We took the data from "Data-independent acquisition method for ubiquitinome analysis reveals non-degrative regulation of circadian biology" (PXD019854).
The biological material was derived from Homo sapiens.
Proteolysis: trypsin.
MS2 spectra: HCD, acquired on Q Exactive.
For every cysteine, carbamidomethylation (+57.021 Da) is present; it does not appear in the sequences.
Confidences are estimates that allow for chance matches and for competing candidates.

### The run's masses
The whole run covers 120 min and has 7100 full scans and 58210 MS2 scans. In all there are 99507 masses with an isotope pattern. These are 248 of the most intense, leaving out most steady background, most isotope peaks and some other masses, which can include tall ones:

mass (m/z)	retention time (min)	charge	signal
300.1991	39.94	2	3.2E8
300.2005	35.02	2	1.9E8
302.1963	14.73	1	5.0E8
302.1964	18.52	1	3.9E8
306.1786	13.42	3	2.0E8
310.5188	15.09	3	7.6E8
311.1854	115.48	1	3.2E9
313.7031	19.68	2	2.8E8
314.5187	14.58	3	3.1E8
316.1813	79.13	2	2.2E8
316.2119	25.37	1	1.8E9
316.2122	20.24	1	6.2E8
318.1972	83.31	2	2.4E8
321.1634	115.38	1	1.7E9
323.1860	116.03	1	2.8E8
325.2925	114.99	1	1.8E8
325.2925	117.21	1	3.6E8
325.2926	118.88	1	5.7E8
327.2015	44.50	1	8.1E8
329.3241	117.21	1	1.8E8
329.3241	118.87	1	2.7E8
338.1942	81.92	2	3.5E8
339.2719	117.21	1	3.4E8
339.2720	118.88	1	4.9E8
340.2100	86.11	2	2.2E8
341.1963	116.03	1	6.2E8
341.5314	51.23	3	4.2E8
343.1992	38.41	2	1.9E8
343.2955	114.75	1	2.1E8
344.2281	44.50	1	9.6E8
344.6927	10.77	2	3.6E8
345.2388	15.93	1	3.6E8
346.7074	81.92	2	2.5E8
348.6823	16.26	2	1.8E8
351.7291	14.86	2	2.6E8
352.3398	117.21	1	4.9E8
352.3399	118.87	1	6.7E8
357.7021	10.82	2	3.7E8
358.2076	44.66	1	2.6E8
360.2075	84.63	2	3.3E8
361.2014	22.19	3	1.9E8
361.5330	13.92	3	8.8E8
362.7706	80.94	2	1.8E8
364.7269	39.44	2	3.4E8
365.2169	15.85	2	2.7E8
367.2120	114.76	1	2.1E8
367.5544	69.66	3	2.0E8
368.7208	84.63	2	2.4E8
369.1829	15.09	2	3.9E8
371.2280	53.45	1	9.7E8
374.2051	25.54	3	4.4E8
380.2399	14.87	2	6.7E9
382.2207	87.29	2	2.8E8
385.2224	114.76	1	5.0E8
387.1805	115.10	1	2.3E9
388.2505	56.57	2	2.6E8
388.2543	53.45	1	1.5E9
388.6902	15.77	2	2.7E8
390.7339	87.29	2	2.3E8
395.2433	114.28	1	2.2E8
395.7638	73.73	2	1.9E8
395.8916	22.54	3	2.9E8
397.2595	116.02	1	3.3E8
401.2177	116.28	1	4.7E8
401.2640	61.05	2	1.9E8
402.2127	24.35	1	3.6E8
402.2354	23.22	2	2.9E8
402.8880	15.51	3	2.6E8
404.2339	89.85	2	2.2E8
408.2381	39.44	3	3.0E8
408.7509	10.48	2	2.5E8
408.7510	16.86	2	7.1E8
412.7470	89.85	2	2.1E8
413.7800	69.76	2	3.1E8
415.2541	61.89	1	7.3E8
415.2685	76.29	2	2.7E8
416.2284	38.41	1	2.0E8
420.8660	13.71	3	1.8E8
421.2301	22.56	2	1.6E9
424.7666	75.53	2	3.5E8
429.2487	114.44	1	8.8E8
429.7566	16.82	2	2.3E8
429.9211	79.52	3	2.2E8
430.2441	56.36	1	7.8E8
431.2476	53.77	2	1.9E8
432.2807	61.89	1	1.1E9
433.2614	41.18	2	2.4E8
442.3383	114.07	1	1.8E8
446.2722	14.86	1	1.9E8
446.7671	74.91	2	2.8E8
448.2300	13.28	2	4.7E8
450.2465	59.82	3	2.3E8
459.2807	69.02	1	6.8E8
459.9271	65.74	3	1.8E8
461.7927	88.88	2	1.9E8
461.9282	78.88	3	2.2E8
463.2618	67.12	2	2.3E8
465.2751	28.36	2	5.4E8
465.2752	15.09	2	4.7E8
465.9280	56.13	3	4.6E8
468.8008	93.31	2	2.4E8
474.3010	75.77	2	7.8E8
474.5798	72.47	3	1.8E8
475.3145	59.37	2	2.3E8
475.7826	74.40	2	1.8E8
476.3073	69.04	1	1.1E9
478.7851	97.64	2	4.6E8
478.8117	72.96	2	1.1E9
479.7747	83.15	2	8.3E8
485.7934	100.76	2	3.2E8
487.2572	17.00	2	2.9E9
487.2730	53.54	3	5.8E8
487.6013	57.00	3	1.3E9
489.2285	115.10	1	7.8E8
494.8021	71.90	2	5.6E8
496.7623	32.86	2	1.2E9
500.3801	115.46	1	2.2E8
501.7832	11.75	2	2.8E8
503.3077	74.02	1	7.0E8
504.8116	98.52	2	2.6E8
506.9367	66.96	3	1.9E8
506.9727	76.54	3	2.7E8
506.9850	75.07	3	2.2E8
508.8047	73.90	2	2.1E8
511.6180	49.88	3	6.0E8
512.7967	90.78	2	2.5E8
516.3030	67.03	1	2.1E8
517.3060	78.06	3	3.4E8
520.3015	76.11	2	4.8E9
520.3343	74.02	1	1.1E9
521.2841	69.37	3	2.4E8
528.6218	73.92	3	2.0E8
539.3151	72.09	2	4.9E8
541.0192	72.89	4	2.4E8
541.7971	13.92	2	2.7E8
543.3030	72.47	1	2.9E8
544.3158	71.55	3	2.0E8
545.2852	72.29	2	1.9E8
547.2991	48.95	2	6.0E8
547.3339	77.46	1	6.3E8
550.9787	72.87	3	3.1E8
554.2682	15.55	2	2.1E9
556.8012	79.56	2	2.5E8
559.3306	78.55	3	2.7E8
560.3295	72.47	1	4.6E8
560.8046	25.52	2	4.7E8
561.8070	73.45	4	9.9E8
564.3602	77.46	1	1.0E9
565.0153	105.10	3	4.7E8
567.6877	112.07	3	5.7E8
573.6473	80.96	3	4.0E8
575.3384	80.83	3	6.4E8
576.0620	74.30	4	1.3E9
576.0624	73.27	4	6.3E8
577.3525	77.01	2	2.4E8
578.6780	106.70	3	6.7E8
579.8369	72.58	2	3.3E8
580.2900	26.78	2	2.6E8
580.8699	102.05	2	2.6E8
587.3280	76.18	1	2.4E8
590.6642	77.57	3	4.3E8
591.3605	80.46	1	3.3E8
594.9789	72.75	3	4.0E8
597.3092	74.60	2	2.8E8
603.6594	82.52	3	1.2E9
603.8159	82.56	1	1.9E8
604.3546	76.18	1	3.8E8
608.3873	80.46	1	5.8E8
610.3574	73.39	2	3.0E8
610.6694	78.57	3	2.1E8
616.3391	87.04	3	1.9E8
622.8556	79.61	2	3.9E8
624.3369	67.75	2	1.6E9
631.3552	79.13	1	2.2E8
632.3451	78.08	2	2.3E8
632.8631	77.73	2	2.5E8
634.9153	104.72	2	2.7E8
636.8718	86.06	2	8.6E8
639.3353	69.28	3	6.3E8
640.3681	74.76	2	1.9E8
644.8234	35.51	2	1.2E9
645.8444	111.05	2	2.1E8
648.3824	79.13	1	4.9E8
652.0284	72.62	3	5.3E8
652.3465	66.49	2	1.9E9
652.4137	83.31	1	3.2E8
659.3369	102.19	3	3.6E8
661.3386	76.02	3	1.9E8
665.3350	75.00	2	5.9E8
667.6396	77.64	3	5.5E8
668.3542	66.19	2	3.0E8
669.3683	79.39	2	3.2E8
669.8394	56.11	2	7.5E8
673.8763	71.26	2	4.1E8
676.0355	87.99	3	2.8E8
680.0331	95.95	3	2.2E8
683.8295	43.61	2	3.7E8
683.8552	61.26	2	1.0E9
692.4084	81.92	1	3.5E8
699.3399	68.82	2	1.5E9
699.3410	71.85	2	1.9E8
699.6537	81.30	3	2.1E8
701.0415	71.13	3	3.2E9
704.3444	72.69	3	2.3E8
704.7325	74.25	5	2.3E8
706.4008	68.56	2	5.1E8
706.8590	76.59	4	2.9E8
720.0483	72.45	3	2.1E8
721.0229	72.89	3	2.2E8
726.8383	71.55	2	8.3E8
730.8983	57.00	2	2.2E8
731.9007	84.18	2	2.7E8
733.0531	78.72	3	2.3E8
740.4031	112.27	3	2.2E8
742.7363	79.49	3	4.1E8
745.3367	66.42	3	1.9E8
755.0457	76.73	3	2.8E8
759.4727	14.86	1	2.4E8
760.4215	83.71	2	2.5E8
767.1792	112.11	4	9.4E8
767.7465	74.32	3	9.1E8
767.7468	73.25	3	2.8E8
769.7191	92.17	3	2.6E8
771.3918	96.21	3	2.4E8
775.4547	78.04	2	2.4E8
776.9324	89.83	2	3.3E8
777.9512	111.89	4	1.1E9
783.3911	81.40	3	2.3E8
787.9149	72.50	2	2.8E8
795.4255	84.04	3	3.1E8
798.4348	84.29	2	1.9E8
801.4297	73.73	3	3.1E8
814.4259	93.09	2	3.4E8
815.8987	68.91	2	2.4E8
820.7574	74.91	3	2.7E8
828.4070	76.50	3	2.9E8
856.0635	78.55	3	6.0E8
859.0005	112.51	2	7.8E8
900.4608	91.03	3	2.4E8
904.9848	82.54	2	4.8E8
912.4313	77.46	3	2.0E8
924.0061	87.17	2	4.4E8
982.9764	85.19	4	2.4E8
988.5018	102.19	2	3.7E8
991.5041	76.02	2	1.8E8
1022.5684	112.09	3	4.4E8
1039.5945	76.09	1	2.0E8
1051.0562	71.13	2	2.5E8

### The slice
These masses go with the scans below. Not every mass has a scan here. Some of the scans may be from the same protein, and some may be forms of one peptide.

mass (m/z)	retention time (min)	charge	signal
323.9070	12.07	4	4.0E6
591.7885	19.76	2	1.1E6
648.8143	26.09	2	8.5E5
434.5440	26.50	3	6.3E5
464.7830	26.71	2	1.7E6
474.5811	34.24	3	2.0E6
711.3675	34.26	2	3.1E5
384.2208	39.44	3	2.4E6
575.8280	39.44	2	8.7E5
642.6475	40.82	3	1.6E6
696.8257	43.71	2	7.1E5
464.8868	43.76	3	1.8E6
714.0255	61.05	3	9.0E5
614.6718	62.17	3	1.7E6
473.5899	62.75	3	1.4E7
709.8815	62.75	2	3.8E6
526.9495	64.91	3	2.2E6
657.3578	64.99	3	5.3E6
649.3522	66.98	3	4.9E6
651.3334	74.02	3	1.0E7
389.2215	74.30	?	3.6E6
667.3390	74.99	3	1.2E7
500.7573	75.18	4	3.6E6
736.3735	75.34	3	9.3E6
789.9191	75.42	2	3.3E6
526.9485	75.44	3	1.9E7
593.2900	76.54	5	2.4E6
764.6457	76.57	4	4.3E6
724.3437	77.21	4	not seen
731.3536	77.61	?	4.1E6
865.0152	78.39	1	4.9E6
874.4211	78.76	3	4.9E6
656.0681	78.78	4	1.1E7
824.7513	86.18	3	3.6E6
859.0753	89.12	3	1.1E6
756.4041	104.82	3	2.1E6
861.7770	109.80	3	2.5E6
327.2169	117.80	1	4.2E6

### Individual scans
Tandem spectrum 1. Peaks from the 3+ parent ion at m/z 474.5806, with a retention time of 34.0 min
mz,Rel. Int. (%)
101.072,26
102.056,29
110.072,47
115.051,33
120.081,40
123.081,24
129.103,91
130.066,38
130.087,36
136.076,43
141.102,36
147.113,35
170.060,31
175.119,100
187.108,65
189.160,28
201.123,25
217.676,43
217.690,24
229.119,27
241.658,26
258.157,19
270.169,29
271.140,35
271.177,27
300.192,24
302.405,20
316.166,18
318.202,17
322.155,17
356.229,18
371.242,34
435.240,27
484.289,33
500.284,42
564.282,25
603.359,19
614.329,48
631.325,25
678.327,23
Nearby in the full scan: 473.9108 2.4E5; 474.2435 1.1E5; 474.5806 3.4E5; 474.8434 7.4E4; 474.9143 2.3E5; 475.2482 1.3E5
Putative peptide: LK[+114.0429]QM[+15.9949]LNELM[+15.9949]R
Confidence in the match: firm, 99%
Marked peaks:
y1	175.119
y2	322.155
y3	435.240
y4	564.282
y5	678.327
b2	356.229
b3	484.289
b4	631.325
b4++	316.166
y2-CH4SO	258.157
y3-CH4SO	371.242
y4-CH4SO	500.284
y5-CH4SO	614.329
imm Q	101.072
imm E	102.056

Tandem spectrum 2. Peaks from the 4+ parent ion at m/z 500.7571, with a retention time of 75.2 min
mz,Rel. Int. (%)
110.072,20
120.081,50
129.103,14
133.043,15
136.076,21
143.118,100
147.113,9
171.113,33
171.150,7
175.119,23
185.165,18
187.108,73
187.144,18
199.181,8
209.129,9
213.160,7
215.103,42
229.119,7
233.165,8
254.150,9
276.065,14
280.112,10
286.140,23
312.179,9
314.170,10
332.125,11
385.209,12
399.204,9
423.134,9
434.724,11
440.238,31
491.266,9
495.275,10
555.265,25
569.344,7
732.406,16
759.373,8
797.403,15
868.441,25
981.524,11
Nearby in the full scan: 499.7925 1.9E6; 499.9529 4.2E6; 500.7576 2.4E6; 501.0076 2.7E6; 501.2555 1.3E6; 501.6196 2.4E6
Putative peptide: AVDVVLDCFLAK[+114.0429]DGAHR
Confidence in the match: firm, 99%
Marked peaks:
y1	175.119
y2	312.179
y4	440.238
y5	555.265
y6	797.403
y6++	399.204
y7	868.441
y7++	434.724
y8	981.524
y8++	491.266
b2	171.113
b3	286.140
b4	385.209
a2	143.118
internal-VL-CO	185.165
internal-VD-CO	187.108
internal-VL	213.160
internal-VD	215.103
internal-LD	229.119
internal-DC	276.065
internal-VDV	314.170
internal-DCF	423.134
imm H	110.072
imm F	120.081
imm C(cam)	133.043

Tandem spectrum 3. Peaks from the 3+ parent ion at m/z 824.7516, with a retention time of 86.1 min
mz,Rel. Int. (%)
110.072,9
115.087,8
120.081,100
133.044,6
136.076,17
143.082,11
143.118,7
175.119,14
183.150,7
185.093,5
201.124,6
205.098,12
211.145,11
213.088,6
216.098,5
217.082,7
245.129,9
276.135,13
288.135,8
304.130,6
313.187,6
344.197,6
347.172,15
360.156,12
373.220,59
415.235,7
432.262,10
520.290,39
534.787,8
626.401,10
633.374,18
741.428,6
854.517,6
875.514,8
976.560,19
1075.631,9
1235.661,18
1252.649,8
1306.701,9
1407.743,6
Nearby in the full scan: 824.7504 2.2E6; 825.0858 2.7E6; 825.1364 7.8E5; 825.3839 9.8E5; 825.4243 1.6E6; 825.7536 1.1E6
Putative peptide: AAFGLSEAGFNTACVTK[+114.0429]LFPTR
Confidence in the match: firm, 99%
Marked peaks:
y1	175.119
y3	373.220
y4	520.290
y5	633.374
y6	875.514
y7	976.560
y8	1075.631
y9	1235.661
y10	1306.701
y11	1407.743
b2	143.082
b4	347.172
a2	115.087
internal-LS	201.124
internal-FG	205.098
internal-NT	216.098
internal-SE	217.082
internal-FP	245.129
internal-AFG	276.135
imm F	120.081
imm C(cam)	133.044

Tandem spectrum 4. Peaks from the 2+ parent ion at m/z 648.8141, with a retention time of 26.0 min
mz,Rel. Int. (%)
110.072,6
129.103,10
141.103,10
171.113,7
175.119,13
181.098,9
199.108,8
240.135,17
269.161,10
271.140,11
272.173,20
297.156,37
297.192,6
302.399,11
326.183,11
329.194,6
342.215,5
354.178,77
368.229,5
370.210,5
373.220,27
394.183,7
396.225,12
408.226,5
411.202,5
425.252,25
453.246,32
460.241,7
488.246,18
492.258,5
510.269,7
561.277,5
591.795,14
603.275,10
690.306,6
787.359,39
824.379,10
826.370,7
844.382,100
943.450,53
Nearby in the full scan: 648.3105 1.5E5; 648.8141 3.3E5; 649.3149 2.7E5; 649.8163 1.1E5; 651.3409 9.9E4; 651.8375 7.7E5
Putative peptide: [-17.0265]-QK[+114.0429]VGPSDDTPR
Confidence in the match: firm, 99%
Marked peaks:
y1	175.119
y2	272.173
y3	373.220
y4	488.246
y5	603.275
y6	690.306
y7	787.359
y7++	394.183
y8	844.382
y9	943.450
b2	354.178
b3	453.246
b4	510.269
y8-H2O	826.370
b4-H2O	492.258
a2	326.183
a3	425.252
internal-TP-CO	171.113
internal-TP-H2O	181.098
internal-TP	199.108
internal-K[+114.0429]V	342.215

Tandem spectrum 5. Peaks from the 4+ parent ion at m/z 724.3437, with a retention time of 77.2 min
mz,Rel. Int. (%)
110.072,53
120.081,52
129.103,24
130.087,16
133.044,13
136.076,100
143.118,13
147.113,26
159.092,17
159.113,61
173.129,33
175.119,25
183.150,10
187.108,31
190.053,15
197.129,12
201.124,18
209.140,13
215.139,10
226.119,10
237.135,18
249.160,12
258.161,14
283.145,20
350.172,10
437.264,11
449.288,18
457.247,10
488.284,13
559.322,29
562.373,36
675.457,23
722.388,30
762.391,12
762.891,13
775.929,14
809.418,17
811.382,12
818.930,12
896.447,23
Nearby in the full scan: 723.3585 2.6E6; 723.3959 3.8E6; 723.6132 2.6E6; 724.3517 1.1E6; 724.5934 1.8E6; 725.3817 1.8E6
Putative peptide: SVYFGDSCQDVLSM[+15.9949]LGSPHK[+114.0429]VFYK
Confidence in the match: good, 90%
Marked peaks:
y1	147.113
y3	457.247
y12++	762.391
y13++	818.930
b2	187.108
b3	350.172
y1-H2O	129.103
y1-NH3	130.087
a2	159.113
internal-LS-CO	173.129
internal-LS	201.124
imm H	110.072
imm F	120.081
imm C(cam)	133.044
imm Y	136.076
y12++ isotope	762.891

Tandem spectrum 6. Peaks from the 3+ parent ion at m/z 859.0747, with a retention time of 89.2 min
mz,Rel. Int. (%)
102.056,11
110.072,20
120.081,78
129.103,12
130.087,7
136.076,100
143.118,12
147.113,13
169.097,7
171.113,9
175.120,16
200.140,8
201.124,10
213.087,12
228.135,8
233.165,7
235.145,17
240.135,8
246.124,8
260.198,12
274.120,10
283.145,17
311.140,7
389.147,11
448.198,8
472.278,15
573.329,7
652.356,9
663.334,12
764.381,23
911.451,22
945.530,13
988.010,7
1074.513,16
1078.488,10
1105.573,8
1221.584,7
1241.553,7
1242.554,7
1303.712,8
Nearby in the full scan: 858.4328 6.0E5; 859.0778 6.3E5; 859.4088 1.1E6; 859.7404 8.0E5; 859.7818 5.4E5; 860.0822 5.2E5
Putative peptide: FYHIGTTEEYLFYFTSDNSLK
Confidence in the match: firm, 99%
Marked peaks:
y1	147.113
y2	260.198
y6	663.334
y7	764.381
y8	911.451
y9	1074.513
y10	1221.584
b2	311.140
b3	448.198
b9	1078.488
b10	1241.553
y1-H2O	129.103
y1-NH3	130.087
a2	283.145
internal-IG-CO	143.118
internal-IG	171.113
internal-SL	201.124
imm E	102.056
imm H	110.072
imm F	120.081
imm Y	136.076
b10 isotope	1242.554

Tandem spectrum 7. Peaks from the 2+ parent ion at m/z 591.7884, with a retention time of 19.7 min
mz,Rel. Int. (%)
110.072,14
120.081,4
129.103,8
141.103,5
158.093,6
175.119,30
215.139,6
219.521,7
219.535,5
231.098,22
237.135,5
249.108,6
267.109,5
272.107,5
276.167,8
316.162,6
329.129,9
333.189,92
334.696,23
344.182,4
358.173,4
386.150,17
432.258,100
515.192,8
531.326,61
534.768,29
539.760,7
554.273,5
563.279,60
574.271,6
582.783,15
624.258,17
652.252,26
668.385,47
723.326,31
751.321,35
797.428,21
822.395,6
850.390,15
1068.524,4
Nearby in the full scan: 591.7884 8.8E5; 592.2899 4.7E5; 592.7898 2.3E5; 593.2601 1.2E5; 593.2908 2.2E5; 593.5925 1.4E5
Putative peptide: no reliable match

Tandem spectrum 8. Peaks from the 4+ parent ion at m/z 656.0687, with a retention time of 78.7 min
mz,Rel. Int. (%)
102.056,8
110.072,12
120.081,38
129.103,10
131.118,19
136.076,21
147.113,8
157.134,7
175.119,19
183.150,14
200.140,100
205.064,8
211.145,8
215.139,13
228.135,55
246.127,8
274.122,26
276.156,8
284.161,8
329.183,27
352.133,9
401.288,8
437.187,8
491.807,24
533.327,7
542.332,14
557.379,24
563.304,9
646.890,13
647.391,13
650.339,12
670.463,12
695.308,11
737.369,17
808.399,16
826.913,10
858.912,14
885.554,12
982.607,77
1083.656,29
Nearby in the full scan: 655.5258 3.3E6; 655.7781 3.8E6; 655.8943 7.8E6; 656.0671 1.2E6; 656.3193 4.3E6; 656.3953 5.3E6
Putative peptide: M[+15.9949]GFTELPLTGSTFHDQIAM[+15.9949]LSHR
Confidence in the match: good, 90%
Marked peaks:
y1	175.119
y15++	858.912
b2	205.064
b3	352.133
b6	695.308
y15-CH4SO++	826.913
imm E	102.056
imm H	110.072
imm F	120.081

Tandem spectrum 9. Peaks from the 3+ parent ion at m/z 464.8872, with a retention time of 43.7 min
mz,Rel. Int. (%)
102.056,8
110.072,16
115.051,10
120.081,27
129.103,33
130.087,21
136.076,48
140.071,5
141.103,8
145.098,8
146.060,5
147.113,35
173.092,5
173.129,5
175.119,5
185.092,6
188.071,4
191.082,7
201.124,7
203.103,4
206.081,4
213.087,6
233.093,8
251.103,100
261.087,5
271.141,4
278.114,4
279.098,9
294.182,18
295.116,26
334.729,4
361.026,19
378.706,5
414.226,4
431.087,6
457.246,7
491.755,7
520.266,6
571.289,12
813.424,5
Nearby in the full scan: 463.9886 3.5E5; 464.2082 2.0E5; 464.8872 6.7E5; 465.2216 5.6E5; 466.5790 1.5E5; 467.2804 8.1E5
Putative peptide: DYETAK[+114.0429]NYFK
Confidence in the match: firm, 99%
Marked peaks:
y1	147.113
y2	294.182
y3	457.246
y4	571.289
y5	813.424
b2	279.098
y1-H2O	129.103
y1-NH3	130.087
b2-H2O	261.087
a2	251.103
internal-TA-CO	145.098
internal-TA	173.092
internal-NY	278.114
imm E	102.056
imm F	120.081
imm Y	136.076

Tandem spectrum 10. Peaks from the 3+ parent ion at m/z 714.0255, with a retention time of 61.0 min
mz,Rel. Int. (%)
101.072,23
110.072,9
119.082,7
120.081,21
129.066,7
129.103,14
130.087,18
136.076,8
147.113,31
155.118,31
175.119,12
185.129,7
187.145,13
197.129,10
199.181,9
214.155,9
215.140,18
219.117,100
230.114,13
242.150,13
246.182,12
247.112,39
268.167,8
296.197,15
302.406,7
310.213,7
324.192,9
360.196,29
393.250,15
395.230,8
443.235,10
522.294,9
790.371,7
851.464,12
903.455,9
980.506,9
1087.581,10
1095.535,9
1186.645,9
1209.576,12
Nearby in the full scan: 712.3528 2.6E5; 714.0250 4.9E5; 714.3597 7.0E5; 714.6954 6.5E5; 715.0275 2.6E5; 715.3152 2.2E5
Putative peptide: M[+15.9949]VLTLTQQNDESK[+114.0429]EFVK
Confidence in the match: firm, 99%
Marked peaks:
y1	147.113
y2	246.182
y3	393.250
y3++	197.129
y4	522.294
y6	851.464
y7	980.506
y8	1095.535
y9	1209.576
b2	247.112
b3	360.196
y1-H2O	129.103
y1-NH3	130.087
b3-CH4SO	296.197
b4-H2O	443.235
a2	219.117
internal-LT-CO	187.145
internal-LT	215.140
internal-TQ	230.114
imm Q	101.072
imm F	120.081

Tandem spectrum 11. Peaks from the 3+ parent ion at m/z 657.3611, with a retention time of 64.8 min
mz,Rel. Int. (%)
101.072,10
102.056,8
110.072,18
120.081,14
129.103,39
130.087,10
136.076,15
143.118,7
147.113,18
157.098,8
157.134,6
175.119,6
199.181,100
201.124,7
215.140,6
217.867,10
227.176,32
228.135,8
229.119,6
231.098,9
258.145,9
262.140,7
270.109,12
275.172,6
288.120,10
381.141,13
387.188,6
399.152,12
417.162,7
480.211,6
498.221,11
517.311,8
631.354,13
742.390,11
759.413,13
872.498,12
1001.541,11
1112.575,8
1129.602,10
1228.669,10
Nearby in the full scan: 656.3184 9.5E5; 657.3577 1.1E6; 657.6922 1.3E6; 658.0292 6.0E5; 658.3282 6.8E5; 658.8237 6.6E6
Putative peptide: IIEGTEVVQEIQNK[+114.0429]QK
Confidence in the match: good, 90%
Marked peaks:
y1	147.113
y2	275.172
y3	517.311
y4	631.354
y5	759.413
y6	872.498
y7	1001.541
y8	1129.602
y9	1228.669
b2	227.176
y1-H2O	129.103
y1-NH3	130.087
y2-NH3	258.145
y8-NH3	1112.575
a2	199.181
internal-EV-CO	201.124
internal-VQ	228.135
internal-EV	229.119
internal-TE	231.098
internal-EGT-H2O	270.109
internal-EGT	288.120
internal-GTEV	387.188
internal-EGTE	417.162
imm Q	101.072
imm E	102.056

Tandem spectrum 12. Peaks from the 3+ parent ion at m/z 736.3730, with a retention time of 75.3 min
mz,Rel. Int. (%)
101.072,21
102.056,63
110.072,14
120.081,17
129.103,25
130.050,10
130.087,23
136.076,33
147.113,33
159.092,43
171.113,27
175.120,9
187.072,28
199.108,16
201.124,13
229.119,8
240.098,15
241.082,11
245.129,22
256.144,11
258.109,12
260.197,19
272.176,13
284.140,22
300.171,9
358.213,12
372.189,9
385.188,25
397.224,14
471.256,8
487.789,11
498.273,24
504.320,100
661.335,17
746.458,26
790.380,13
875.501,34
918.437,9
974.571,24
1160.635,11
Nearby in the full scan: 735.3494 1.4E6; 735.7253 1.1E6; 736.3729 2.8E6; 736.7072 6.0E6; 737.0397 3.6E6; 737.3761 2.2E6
Putative peptide: TPWLYEQEGEVEK[+114.0429]PFIK
Confidence in the match: firm, 99%
Marked peaks:
y1	147.113
y2	260.197
y4	504.320
y5	746.458
y6	875.501
y7	974.571
y7++	487.789
y9	1160.635
b2	199.108
b3	385.188
b4	498.273
b5	661.335
b6	790.380
b7	918.437
y1-H2O	129.103
y1-NH3	130.087
a2	171.113
internal-EG	187.072
internal-EV-CO	201.124
internal-EV	229.119
internal-EQ-H2O	240.098
internal-PF	245.129
internal-PW-CO	256.144
internal-EQ	258.109
internal-WL-CO	272.176
internal-PW	284.140
internal-WL	300.171
internal-PFI	358.213
internal-EK[+114.0429]	372.189
internal-PWL	397.224
internal-VEK[+114.0429]	471.256
imm Q	101.072
imm E	102.056
imm F	120.081
imm Y	136.076
imm W	159.092

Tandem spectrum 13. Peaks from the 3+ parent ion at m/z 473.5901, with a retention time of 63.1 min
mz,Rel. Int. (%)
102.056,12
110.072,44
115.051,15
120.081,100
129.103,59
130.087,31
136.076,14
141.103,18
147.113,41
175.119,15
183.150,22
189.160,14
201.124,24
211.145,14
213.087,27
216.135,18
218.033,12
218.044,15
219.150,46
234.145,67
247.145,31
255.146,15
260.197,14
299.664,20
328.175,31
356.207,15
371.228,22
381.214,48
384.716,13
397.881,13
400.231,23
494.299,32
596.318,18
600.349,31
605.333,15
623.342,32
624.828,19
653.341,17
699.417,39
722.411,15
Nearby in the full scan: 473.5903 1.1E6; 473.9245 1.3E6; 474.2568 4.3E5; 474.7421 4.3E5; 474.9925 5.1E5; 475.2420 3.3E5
Putative peptide: LPDEK[+114.0429]VELFSK
Confidence in the match: firm, 99%
Marked peaks:
y1	147.113
y2	234.145
y3	381.214
y4	494.299
y5	623.342
y6	722.411
y10++	653.341
b2	211.145
y1-H2O	129.103
y1-NH3	130.087
y2-H2O	216.135
y5-H2O	605.333
a2	183.150
internal-PD	213.087
imm E	102.056
imm F	120.081

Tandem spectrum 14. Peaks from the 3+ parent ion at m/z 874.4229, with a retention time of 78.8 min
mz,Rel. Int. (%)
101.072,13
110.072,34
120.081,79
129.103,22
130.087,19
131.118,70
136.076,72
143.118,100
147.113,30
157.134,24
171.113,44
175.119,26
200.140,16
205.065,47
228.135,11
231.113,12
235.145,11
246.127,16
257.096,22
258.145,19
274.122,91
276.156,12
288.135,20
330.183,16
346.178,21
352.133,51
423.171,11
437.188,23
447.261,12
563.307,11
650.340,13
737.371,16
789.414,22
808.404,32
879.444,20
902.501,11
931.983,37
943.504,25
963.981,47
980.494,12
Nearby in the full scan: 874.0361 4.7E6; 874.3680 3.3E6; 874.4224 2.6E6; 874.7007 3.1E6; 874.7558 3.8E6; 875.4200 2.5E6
Same neutral mass as scan 8, at another charge and at about the same time. Shared peaks include that scan's b2, b3 and y1.
Putative peptide: M[+15.9949]GFTELPLTGSTFHDQIAM[+15.9949]LSHR
Confidence in the match: tentative, 60%
Marked peaks:
y1	175.119
y17++	963.981
b2	205.065
b3	352.133
y17-CH4SO++	931.983
b3-CH4SO	288.135
imm Q	101.072
imm H	110.072
imm F	120.081

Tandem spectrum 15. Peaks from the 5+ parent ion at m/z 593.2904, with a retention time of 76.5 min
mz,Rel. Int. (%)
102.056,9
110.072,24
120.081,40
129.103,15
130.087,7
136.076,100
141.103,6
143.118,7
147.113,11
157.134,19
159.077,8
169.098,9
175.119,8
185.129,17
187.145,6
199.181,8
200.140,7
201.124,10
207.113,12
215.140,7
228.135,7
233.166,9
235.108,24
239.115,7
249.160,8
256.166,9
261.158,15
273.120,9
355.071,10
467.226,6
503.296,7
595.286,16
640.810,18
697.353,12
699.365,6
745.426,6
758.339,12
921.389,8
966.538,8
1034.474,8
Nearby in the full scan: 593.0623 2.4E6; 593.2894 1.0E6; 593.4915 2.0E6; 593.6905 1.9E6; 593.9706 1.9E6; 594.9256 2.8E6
Putative peptide: HTLDQYVESDYTLLYLHHGLTSDNK
Confidence in the match: good, 90%
Marked peaks:
y1	147.113
y2	261.158
y12++	699.365
b2	239.115
b4	467.226
b5	595.286
y1-H2O	129.103
y1-NH3	130.087
imm E	102.056
imm H	110.072
imm Y	136.076

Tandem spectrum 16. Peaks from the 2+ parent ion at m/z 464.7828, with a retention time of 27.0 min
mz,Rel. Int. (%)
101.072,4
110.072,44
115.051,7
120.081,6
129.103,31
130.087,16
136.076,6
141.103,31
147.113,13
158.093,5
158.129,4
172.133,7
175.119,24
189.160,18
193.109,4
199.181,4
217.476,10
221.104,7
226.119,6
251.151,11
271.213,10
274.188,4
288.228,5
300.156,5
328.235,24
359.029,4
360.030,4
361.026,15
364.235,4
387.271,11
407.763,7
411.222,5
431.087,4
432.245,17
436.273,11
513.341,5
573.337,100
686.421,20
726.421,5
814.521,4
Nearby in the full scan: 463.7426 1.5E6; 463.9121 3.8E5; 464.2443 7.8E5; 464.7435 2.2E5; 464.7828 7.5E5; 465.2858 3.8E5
Putative peptide: K[+114.0429]IGELVR
Confidence in the match: good, 95%
Marked peaks:
y1	175.119
y2	274.188
y3	387.271
y5	573.337
y6	686.421
y1-NH3	158.093
a2	328.235
internal-IGE	300.156

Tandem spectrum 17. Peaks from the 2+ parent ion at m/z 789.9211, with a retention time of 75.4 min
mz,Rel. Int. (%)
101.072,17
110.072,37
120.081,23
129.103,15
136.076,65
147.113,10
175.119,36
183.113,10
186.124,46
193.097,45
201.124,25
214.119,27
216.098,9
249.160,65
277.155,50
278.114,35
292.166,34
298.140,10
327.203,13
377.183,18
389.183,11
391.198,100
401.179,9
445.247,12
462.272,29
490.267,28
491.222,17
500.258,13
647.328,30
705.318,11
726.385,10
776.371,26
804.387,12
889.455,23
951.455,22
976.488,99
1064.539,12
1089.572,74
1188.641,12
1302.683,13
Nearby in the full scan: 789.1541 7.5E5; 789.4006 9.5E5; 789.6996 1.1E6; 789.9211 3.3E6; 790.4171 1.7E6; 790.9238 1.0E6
Putative peptide: LYNVISLEFSHTR
Confidence in the match: firm, 99%
Marked peaks:
y1	175.119
y4	500.258
y5	647.328
y6	776.371
y7	889.455
y8	976.488
y9	1089.572
y10	1188.641
y11	1302.683
b2	277.155
b3	391.198
b4	490.267
a2	249.160
a4	462.272
internal-IS-H2O	183.113
internal-NV-CO	186.124
internal-IS	201.124
internal-NV	214.119
internal-YN	278.114
internal-NVI	327.203
internal-YNV	377.183
imm H	110.072
imm F	120.081
imm Y	136.076

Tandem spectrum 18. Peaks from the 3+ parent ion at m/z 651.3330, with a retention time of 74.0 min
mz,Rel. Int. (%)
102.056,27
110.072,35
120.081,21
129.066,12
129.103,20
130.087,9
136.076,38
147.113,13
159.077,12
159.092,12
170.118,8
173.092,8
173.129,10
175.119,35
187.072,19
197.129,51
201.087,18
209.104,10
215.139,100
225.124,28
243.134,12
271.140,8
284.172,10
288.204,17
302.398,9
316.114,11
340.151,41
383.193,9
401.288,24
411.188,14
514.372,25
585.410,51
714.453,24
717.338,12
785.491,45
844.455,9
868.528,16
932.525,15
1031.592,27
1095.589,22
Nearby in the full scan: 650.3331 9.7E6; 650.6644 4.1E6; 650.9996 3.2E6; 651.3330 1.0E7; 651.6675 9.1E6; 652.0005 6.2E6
Putative peptide: EIDAEGK[+114.0429]YM[+15.9949]AEALLLR
Confidence in the match: firm, 99%
Marked peaks:
y1	175.119
y2	288.204
y3	401.288
y4	514.372
y5	585.410
y6	714.453
y7	785.491
y8	932.525
y9	1095.589
b2	243.134
y8-CH4SO	868.528
y9-CH4SO	1031.592
b2-H2O	225.124
b3-H2O	340.151
b4-H2O	411.188
a1	102.056
a2	215.139
internal-DA-CO	159.077
internal-AE-CO	173.092
internal-DA	187.072
internal-AE	201.087
internal-DAE	316.114
imm Y	136.076

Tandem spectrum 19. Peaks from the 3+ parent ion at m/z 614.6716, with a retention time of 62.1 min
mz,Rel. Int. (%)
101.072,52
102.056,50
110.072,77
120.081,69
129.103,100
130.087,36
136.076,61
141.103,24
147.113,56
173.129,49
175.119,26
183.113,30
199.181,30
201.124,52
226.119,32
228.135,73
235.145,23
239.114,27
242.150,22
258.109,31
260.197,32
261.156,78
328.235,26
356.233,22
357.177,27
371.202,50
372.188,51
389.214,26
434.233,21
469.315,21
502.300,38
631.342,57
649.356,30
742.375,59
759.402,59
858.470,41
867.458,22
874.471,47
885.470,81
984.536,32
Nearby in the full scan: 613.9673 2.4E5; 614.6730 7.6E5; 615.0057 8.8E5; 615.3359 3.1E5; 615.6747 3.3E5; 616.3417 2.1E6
Putative peptide: K[+114.0429]IIEGTEVVQEIQNK
Confidence in the match: firm, 99%
Marked peaks:
y1	147.113
y2	261.156
y3	389.214
y4	502.300
y5	631.342
y6	759.402
y7	858.470
b2	356.233
b3	469.315
b7	885.470
b8	984.536
y1-H2O	129.103
y1-NH3	130.087
y3-NH3	372.188
y6-NH3	742.375
y6-H2O++	371.202
b7-H2O	867.458
b7-H2O++	434.233
a2	328.235
internal-VQ	228.135
internal-IQ	242.150
internal-QE	258.109
internal-VQE	357.177
imm Q	101.072
imm E	102.056

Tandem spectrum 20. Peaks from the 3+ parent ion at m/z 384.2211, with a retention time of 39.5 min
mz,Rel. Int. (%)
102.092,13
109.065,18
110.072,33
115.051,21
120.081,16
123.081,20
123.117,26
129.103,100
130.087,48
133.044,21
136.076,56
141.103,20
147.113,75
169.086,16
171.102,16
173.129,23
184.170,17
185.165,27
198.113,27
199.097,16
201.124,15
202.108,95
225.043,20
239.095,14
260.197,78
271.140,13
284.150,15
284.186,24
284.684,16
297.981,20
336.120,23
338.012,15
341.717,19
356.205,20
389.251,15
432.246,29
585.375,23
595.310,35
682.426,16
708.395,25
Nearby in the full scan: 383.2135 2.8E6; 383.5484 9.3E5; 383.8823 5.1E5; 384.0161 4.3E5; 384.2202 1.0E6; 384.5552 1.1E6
Putative peptide: ISK[+114.0429]LYGDLK
Confidence in the match: firm, 99%
Marked peaks:
y1	147.113
y2	260.197
y4	432.246
y5	595.310
y6	708.395
b2	201.124
y1-H2O	129.103
y1-NH3	130.087
a2	173.129
internal-YGD	336.120
imm Y	136.076

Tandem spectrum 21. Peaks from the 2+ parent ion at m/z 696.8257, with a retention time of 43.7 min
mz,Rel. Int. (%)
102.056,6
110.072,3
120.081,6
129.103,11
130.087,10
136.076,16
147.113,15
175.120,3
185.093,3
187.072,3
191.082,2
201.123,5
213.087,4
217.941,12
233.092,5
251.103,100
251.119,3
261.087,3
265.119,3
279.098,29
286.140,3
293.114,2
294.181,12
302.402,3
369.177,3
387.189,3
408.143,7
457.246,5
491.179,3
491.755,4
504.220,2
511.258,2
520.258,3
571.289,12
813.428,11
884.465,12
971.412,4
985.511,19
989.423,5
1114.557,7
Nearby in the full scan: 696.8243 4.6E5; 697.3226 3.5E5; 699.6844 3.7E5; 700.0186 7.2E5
The same neutral mass as scan 9, at another charge and at about the same time. Recurring here: that scan's b2, y1, y2, y3, y4 and y5.
Putative peptide: DYETAK[+114.0429]NYFK
Confidence in the match: firm, 99%
Marked peaks:
y1	147.113
y2	294.181
y3	457.246
y4	571.289
y5	813.428
y6	884.465
y7	985.511
y8	1114.557
b2	279.098
b3	408.143
y1-H2O	129.103
y1-NH3	130.087
b2-H2O	261.087
b4-H2O	491.179
a2	251.103
internal-YE-CO	265.119
internal-YE	293.114
imm E	102.056
imm F	120.081
imm Y	136.076

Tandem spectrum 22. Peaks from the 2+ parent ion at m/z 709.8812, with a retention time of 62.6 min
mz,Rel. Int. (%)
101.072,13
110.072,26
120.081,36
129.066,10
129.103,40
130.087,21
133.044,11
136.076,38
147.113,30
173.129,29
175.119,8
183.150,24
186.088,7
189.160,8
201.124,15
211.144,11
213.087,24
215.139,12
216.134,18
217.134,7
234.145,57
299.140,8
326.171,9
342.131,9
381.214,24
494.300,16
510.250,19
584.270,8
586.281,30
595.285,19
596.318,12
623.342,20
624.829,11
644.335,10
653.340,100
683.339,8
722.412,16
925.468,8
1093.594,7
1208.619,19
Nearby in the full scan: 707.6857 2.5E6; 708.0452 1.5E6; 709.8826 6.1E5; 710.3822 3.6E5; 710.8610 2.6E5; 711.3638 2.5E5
Same neutral mass as scan 13, at another charge. Shared peaks include scan 13's b2, y1, y2, y3, y4, y5, y6 and y10++.
Putative peptide: LPDEK[+114.0429]VELFSK
Confidence in the match: firm, 99%
Marked peaks:
y1	147.113
y2	234.145
y3	381.214
y4	494.300
y5	623.342
y6	722.412
y8	1093.594
y9	1208.619
y10++	653.340
b2	211.144
b3	326.171
b7	925.468
y1-H2O	129.103
y1-NH3	130.087
y2-H2O	216.134
y10-H2O++	644.335
a2	183.150
internal-PD	213.087
internal-PDE	342.131
internal-PDEK[+114.0429]	584.270
internal-DEK[+114.0429]V	586.281
internal-PDEK[+114.0429]V	683.339
imm F	120.081

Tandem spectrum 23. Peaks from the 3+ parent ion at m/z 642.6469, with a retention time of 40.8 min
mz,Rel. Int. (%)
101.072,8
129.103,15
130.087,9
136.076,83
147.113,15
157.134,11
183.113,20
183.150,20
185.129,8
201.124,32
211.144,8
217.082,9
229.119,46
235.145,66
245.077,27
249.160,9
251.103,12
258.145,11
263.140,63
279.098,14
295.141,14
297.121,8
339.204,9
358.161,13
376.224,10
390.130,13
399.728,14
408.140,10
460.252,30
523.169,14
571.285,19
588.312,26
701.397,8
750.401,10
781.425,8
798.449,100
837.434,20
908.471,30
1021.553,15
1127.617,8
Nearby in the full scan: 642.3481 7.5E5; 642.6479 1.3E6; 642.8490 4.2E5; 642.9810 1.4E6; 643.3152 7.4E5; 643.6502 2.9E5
Putative peptide: IDEYDYSK[+114.0429]PIQGQQK
Confidence in the match: firm, 99%
Marked peaks:
y1	147.113
y4	460.252
y5	588.312
y6	701.397
y7	798.449
y7++	399.728
y9	1127.617
b2	229.119
b3	358.161
y1-H2O	129.103
y1-NH3	130.087
y2-NH3	258.145
y5-NH3	571.285
y7-NH3	781.425
a2	201.124
internal-PI-CO	183.150
internal-PI	211.144
internal-DE-CO	217.082
internal-DE	245.077
internal-YS	251.103
internal-YD	279.098
internal-PIQ	339.204
internal-DEY-H2O	390.130
internal-DEY	408.140
internal-DEYD	523.169
imm Q	101.072
imm Y	136.076

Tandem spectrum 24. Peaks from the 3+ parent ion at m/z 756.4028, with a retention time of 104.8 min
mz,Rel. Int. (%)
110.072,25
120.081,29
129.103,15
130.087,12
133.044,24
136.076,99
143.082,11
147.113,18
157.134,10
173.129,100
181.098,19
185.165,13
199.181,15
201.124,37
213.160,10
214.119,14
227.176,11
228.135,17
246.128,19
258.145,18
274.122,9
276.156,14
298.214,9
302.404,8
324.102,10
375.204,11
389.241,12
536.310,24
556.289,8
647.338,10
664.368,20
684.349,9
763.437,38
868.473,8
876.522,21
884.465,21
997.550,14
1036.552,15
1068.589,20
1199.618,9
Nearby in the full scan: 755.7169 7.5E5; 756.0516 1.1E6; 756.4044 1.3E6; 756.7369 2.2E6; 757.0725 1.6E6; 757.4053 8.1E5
Putative peptide: SLSLFHAQLAYCIVQFLEK
Confidence in the match: firm, 99%
Marked peaks:
y1	147.113
y2	276.156
y3	389.241
y4	536.310
y5	664.368
y6	763.437
y7	876.522
y8	1036.552
y9	1199.618
b2	201.124
b8	884.465
b9	997.550
b10	1068.589
y1-H2O	129.103
y1-NH3	130.087
y2-H2O	258.145
y5-NH3	647.338
a2	173.129
internal-IV-CO	185.165
internal-IV	213.160
internal-VQ	228.135
internal-CI-CO	246.128
internal-CI	274.122
internal-YC	324.102
internal-VQF	375.204
imm H	110.072
imm F	120.081
imm C(cam)	133.044
imm Y	136.076

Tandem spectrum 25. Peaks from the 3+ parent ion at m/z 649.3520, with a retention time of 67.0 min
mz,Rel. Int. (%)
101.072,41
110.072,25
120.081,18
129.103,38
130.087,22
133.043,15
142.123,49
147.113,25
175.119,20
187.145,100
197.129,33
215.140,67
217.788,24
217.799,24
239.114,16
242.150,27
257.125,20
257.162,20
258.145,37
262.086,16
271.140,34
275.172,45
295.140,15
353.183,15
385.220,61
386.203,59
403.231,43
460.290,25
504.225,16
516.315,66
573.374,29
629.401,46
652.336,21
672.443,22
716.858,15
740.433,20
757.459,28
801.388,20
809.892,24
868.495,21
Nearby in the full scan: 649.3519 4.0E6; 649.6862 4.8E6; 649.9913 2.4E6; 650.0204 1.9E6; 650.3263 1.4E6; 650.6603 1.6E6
Putative peptide: ITTCK[+114.0429]TELQQLIQQK
Confidence in the match: firm, 99%
Marked peaks:
y1	147.113
y2	275.172
y3	403.231
y4	516.315
y5	629.401
y6	757.459
b2	215.140
y1-H2O	129.103
y1-NH3	130.087
y2-H2O	257.162
y2-NH3	258.145
y3-H2O	385.220
y3-NH3	386.203
y6-NH3	740.433
y7-NH3	868.495
b2-H2O	197.129
b6-H2O	801.388
a2	187.145
internal-LQ	242.150
internal-QQ	257.125
internal-TC	262.086
internal-TCK[+114.0429]	504.225
imm Q	101.072
imm C(cam)	133.043

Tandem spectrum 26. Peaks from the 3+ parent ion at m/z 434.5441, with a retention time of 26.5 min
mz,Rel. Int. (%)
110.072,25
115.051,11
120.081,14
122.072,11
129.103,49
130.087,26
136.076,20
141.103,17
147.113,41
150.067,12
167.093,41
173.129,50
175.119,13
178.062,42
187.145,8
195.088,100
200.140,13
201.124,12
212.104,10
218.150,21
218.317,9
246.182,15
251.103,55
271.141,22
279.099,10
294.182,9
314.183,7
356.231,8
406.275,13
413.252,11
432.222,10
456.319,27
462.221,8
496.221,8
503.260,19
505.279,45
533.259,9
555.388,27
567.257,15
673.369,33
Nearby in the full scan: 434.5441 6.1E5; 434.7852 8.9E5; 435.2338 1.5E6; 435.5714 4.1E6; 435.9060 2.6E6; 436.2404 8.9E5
Putative peptide: DYITK[+114.0429]ASSM[+15.9949]R
Confidence in the match: tentative, 50%
Marked peaks:
y1	175.119
y4	496.221
y5	567.257
b2	279.099
y4-CH4SO	432.222
y8-H2O++	503.260
a2	251.103
imm Y	136.076

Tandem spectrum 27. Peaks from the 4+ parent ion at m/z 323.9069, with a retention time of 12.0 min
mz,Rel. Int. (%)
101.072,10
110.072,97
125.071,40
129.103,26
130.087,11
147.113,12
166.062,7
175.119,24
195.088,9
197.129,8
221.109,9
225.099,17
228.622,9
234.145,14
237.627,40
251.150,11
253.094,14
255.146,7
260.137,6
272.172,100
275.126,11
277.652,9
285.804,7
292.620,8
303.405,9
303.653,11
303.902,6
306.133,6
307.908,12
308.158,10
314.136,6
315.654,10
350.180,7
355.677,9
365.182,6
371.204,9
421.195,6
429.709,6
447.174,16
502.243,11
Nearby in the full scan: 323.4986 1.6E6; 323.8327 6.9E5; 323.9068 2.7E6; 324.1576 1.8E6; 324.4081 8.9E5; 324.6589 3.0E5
Putative peptide: M[+15.9949]PPSHQLDHSK
Confidence in the match: fair, 70%
Marked peaks:
y1	147.113
y2	234.145
y3	371.204
y9+++	350.180
y1-H2O	129.103
y1-NH3	130.087
y6-NH3++	355.677
b4-CH4SO	365.182
b5-CH4SO	502.243
precursor-CH4SO++++	307.908
imm Q	101.072
imm H	110.072
precursor-CH4SO++++ isotope	308.158

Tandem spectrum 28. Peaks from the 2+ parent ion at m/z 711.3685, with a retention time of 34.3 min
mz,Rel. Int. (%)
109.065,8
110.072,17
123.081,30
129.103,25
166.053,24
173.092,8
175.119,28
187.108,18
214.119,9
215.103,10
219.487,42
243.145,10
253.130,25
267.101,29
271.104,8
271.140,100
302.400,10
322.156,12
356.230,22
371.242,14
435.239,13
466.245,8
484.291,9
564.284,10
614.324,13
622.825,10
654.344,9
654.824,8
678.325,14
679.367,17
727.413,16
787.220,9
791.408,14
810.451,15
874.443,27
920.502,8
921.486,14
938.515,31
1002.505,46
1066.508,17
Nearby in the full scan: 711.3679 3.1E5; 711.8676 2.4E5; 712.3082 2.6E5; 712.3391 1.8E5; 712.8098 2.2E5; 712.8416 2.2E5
Same neutral mass as scan 1, in a different charge state and at about the same time. Shared peaks include that scan's b2, b3, y1, y2, y3, y4 and y5.
Putative peptide: LK[+114.0429]QM[+15.9949]LNELM[+15.9949]R
Confidence in the match: firm, 99%
Marked peaks:
y1	175.119
y2	322.156
y3	435.239
y4	564.284
y5	678.325
y6	791.408
y8	1066.508
y9++	654.824
b2	356.230
b3	484.291
y3-CH4SO	371.242
y5-CH4SO	614.324
y6-CH4SO	727.413
y7-CH4SO	874.443
y8-CH4SO	1002.505
y9-CH4SO++	622.825
precursor-CH4SO++	679.367

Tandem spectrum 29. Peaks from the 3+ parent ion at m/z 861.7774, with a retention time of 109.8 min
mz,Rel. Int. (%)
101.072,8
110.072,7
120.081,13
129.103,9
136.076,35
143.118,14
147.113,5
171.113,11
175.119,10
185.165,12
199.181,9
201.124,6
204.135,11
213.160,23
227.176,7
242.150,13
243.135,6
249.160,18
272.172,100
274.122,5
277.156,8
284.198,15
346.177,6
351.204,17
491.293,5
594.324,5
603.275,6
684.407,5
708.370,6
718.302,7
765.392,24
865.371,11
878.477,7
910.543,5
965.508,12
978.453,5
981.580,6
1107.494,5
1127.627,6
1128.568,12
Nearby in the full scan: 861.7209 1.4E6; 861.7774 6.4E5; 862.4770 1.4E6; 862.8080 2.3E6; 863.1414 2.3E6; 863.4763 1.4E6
Putative peptide: YIDQK[+114.0429]FVLQLLELFDSEDPR at M+1
Confidence in the match: good, 90%
Marked peaks:
y1	175.119
y2	272.172
y5	603.275
y6	718.302
y7	865.371
y8	978.453
y9	1107.494
b2	277.156
a2	249.160
internal-VL-CO	185.165
internal-LL-CO	199.181
internal-VL	213.160
internal-LL	227.176
internal-LQ	242.150
internal-LE	243.135
imm Q	101.072
imm F	120.081
imm Y	136.076

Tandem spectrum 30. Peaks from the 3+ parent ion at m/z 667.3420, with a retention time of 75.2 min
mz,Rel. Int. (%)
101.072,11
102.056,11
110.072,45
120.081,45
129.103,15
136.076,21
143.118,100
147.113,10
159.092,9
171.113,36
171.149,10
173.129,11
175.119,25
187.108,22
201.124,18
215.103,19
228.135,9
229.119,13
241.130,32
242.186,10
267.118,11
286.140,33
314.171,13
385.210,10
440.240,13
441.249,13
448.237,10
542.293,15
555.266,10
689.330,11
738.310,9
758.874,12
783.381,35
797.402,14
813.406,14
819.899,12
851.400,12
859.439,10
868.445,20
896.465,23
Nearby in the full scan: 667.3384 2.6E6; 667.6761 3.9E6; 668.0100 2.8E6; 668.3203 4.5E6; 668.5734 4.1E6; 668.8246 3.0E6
The same neutral mass as scan 2, at another charge and at about the same time. The peaks in common include that scan's b2, b3, b4, y1, y4, y5, y6 and y7.
Putative peptide: AVDVVLDCFLAK[+114.0429]DGAHR
Confidence in the match: firm, 99%
Marked peaks:
y1	175.119
y4	440.240
y5	555.266
y6	797.402
y7	868.445
y12++	758.874
b2	171.113
b3	286.140
b4	385.210
a2	143.118
internal-VD-CO	187.108
internal-LD-CO	201.124
internal-VD	215.103
internal-LD	229.119
internal-VDV	314.171
internal-LAK[+114.0429]D	542.293
imm H	110.072
imm F	120.081

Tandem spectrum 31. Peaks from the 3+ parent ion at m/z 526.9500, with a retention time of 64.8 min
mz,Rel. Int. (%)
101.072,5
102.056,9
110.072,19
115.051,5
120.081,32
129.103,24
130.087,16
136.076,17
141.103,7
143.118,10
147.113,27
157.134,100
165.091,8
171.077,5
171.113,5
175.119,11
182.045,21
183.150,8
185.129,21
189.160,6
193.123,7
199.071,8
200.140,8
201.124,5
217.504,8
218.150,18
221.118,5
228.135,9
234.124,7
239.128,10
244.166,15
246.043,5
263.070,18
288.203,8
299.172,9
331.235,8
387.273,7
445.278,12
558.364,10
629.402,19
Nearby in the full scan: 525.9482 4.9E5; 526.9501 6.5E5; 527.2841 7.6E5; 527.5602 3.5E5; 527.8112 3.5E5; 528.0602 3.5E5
Putative peptide: AIDM[+15.9949]FNK[+114.0429]AINLAK
Confidence in the match: firm, 99%
Marked peaks:
y1	147.113
y2	218.150
y3	331.235
y4	445.278
y5	558.364
y6	629.402
b2	185.129
y1-H2O	129.103
y1-NH3	130.087
y2-H2O	200.140
y2-NH3	201.124
a2	157.134
internal-IN	228.135
internal-DM[+15.9949]	263.070
internal-AIN	299.172
imm F	120.081

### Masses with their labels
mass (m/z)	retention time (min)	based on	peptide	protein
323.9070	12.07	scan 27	M[+15.9949]PPSHQLDHSK (uncertain)	ARHGAP1, if the peptide is right
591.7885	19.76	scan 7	unknown	-
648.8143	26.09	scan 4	[-17.0265]-QK[+114.0429]VGPSDDTPR	PIK3R4
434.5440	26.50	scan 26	DYITK[+114.0429]ASSM[+15.9949]R (uncertain)	PCM1, if the peptide is right
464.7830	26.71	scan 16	K[+114.0429]IGELVR	ADAR
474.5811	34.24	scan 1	LK[+114.0429]QM[+15.9949]LNELM[+15.9949]R	PCM1
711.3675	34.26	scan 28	LK[+114.0429]QM[+15.9949]LNELM[+15.9949]R	PCM1
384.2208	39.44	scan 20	ISK[+114.0429]LYGDLK	SDHA
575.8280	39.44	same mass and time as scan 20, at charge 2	ISK[+114.0429]LYGDLK	SDHA
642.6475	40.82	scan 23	IDEYDYSK[+114.0429]PIQGQQK	SDHA
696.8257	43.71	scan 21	DYETAK[+114.0429]NYFK	ADAR
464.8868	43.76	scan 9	DYETAK[+114.0429]NYFK	ADAR
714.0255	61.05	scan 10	M[+15.9949]VLTLTQQNDESK[+114.0429]EFVK	PCM1
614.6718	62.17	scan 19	K[+114.0429]IIEGTEVVQEIQNK	PIK3R4
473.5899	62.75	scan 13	LPDEK[+114.0429]VELFSK	PCM1
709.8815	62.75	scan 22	LPDEK[+114.0429]VELFSK	PCM1
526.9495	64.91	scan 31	AIDM[+15.9949]FNK[+114.0429]AINLAK	TOMM70
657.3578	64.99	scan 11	IIEGTEVVQEIQNK[+114.0429]QK	PIK3R4
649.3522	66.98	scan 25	ITTCK[+114.0429]TELQQLIQQK	PIK3R4
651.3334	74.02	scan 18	EIDAEGK[+114.0429]YM[+15.9949]AEALLLR	TOMM70
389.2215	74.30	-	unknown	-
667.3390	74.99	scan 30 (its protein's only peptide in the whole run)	AVDVVLDCFLAK[+114.0429]DGAHR	TAPBPL (rests on one peptide)
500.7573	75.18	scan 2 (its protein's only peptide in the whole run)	AVDVVLDCFLAK[+114.0429]DGAHR	TAPBPL (rests on one peptide)
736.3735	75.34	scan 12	TPWLYEQEGEVEK[+114.0429]PFIK	PCM1
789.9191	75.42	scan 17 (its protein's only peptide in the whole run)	LYNVISLEFSHTR	KDM2A (rests on one peptide)
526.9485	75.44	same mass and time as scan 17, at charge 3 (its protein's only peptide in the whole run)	LYNVISLEFSHTR	KDM2A (rests on one peptide)
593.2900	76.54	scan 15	HTLDQYVESDYTLLYLHHGLTSDNK	ARHGAP1
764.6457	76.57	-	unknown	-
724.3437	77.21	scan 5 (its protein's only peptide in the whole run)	SVYFGDSCQDVLSM[+15.9949]LGSPHK[+114.0429]VFYK	PHAF1 (rests on one peptide)
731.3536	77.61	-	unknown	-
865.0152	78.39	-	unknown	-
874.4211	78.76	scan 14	M[+15.9949]GFTELPLTGSTFHDQIAM[+15.9949]LSHR (uncertain)	a variant or close relative of ADAR, if the peptide is right
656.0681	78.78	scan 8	M[+15.9949]GFTELPLTGSTFHDQIAM[+15.9949]LSHR	a variant or close relative of ADAR
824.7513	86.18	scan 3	AAFGLSEAGFNTACVTK[+114.0429]LFPTR	SDHA
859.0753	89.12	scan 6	FYHIGTTEEYLFYFTSDNSLK	FPGT
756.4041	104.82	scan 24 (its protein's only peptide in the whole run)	SLSLFHAQLAYCIVQFLEK	PPP2R5E (rests on one peptide)
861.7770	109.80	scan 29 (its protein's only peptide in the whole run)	YIDQK[+114.0429]FVLQLLELFDSEDPR at M+1	PPP2R5E (or a close relative) (rests on one peptide)
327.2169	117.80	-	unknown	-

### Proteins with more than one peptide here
- Scans 1, 10, 12, 13, 22 and 28: 4 peptides of Pericentriolar material 1 protein (PCM1, Q15154). These scans cover residues 389-399, 1075-1084, 1209-1225 and 1627-1643 of its 2024 residues. Scan 26 may belong here too.
- Scans 3, 20 and 23: 3 peptides of Succinate dehydrogenase [ubiquinone] flavoprotein subunit, mitochondrial (SDHA, P31040). These scans cover residues 76-97, 539-547 and 601-615 of its 664 residues.
- Scans 4, 11, 19 and 25: 4 peptides of Phosphoinositide 3-kinase regulatory subunit 4 (PIK3R4, Q99570). These scans cover residues 937-951 and 1293-1318 of its 1358 residues.
- Scans 8, 9, 16 and 21: 3 peptides of Double-stranded RNA-specific adenosine deaminase (ADAR, P55265) or of its close relatives. Scan 14 may belong here too.
- Scans 18 and 31: 2 peptides of Mitochondrial import receptor subunit TOM70 (TOMM70, O94826). These scans cover residues 320-335 and 564-576 of its 608 residues.
- Scans 24 and 29: 2 peptides of Serine/threonine-protein phosphatase 2A 56 kDa regulatory subunit epsilon isoform (PPP2R5E, Q16537). These scans cover residues 175-194 and 276-294 of its 467 residues. 1 of the peptides could also come from a close relative.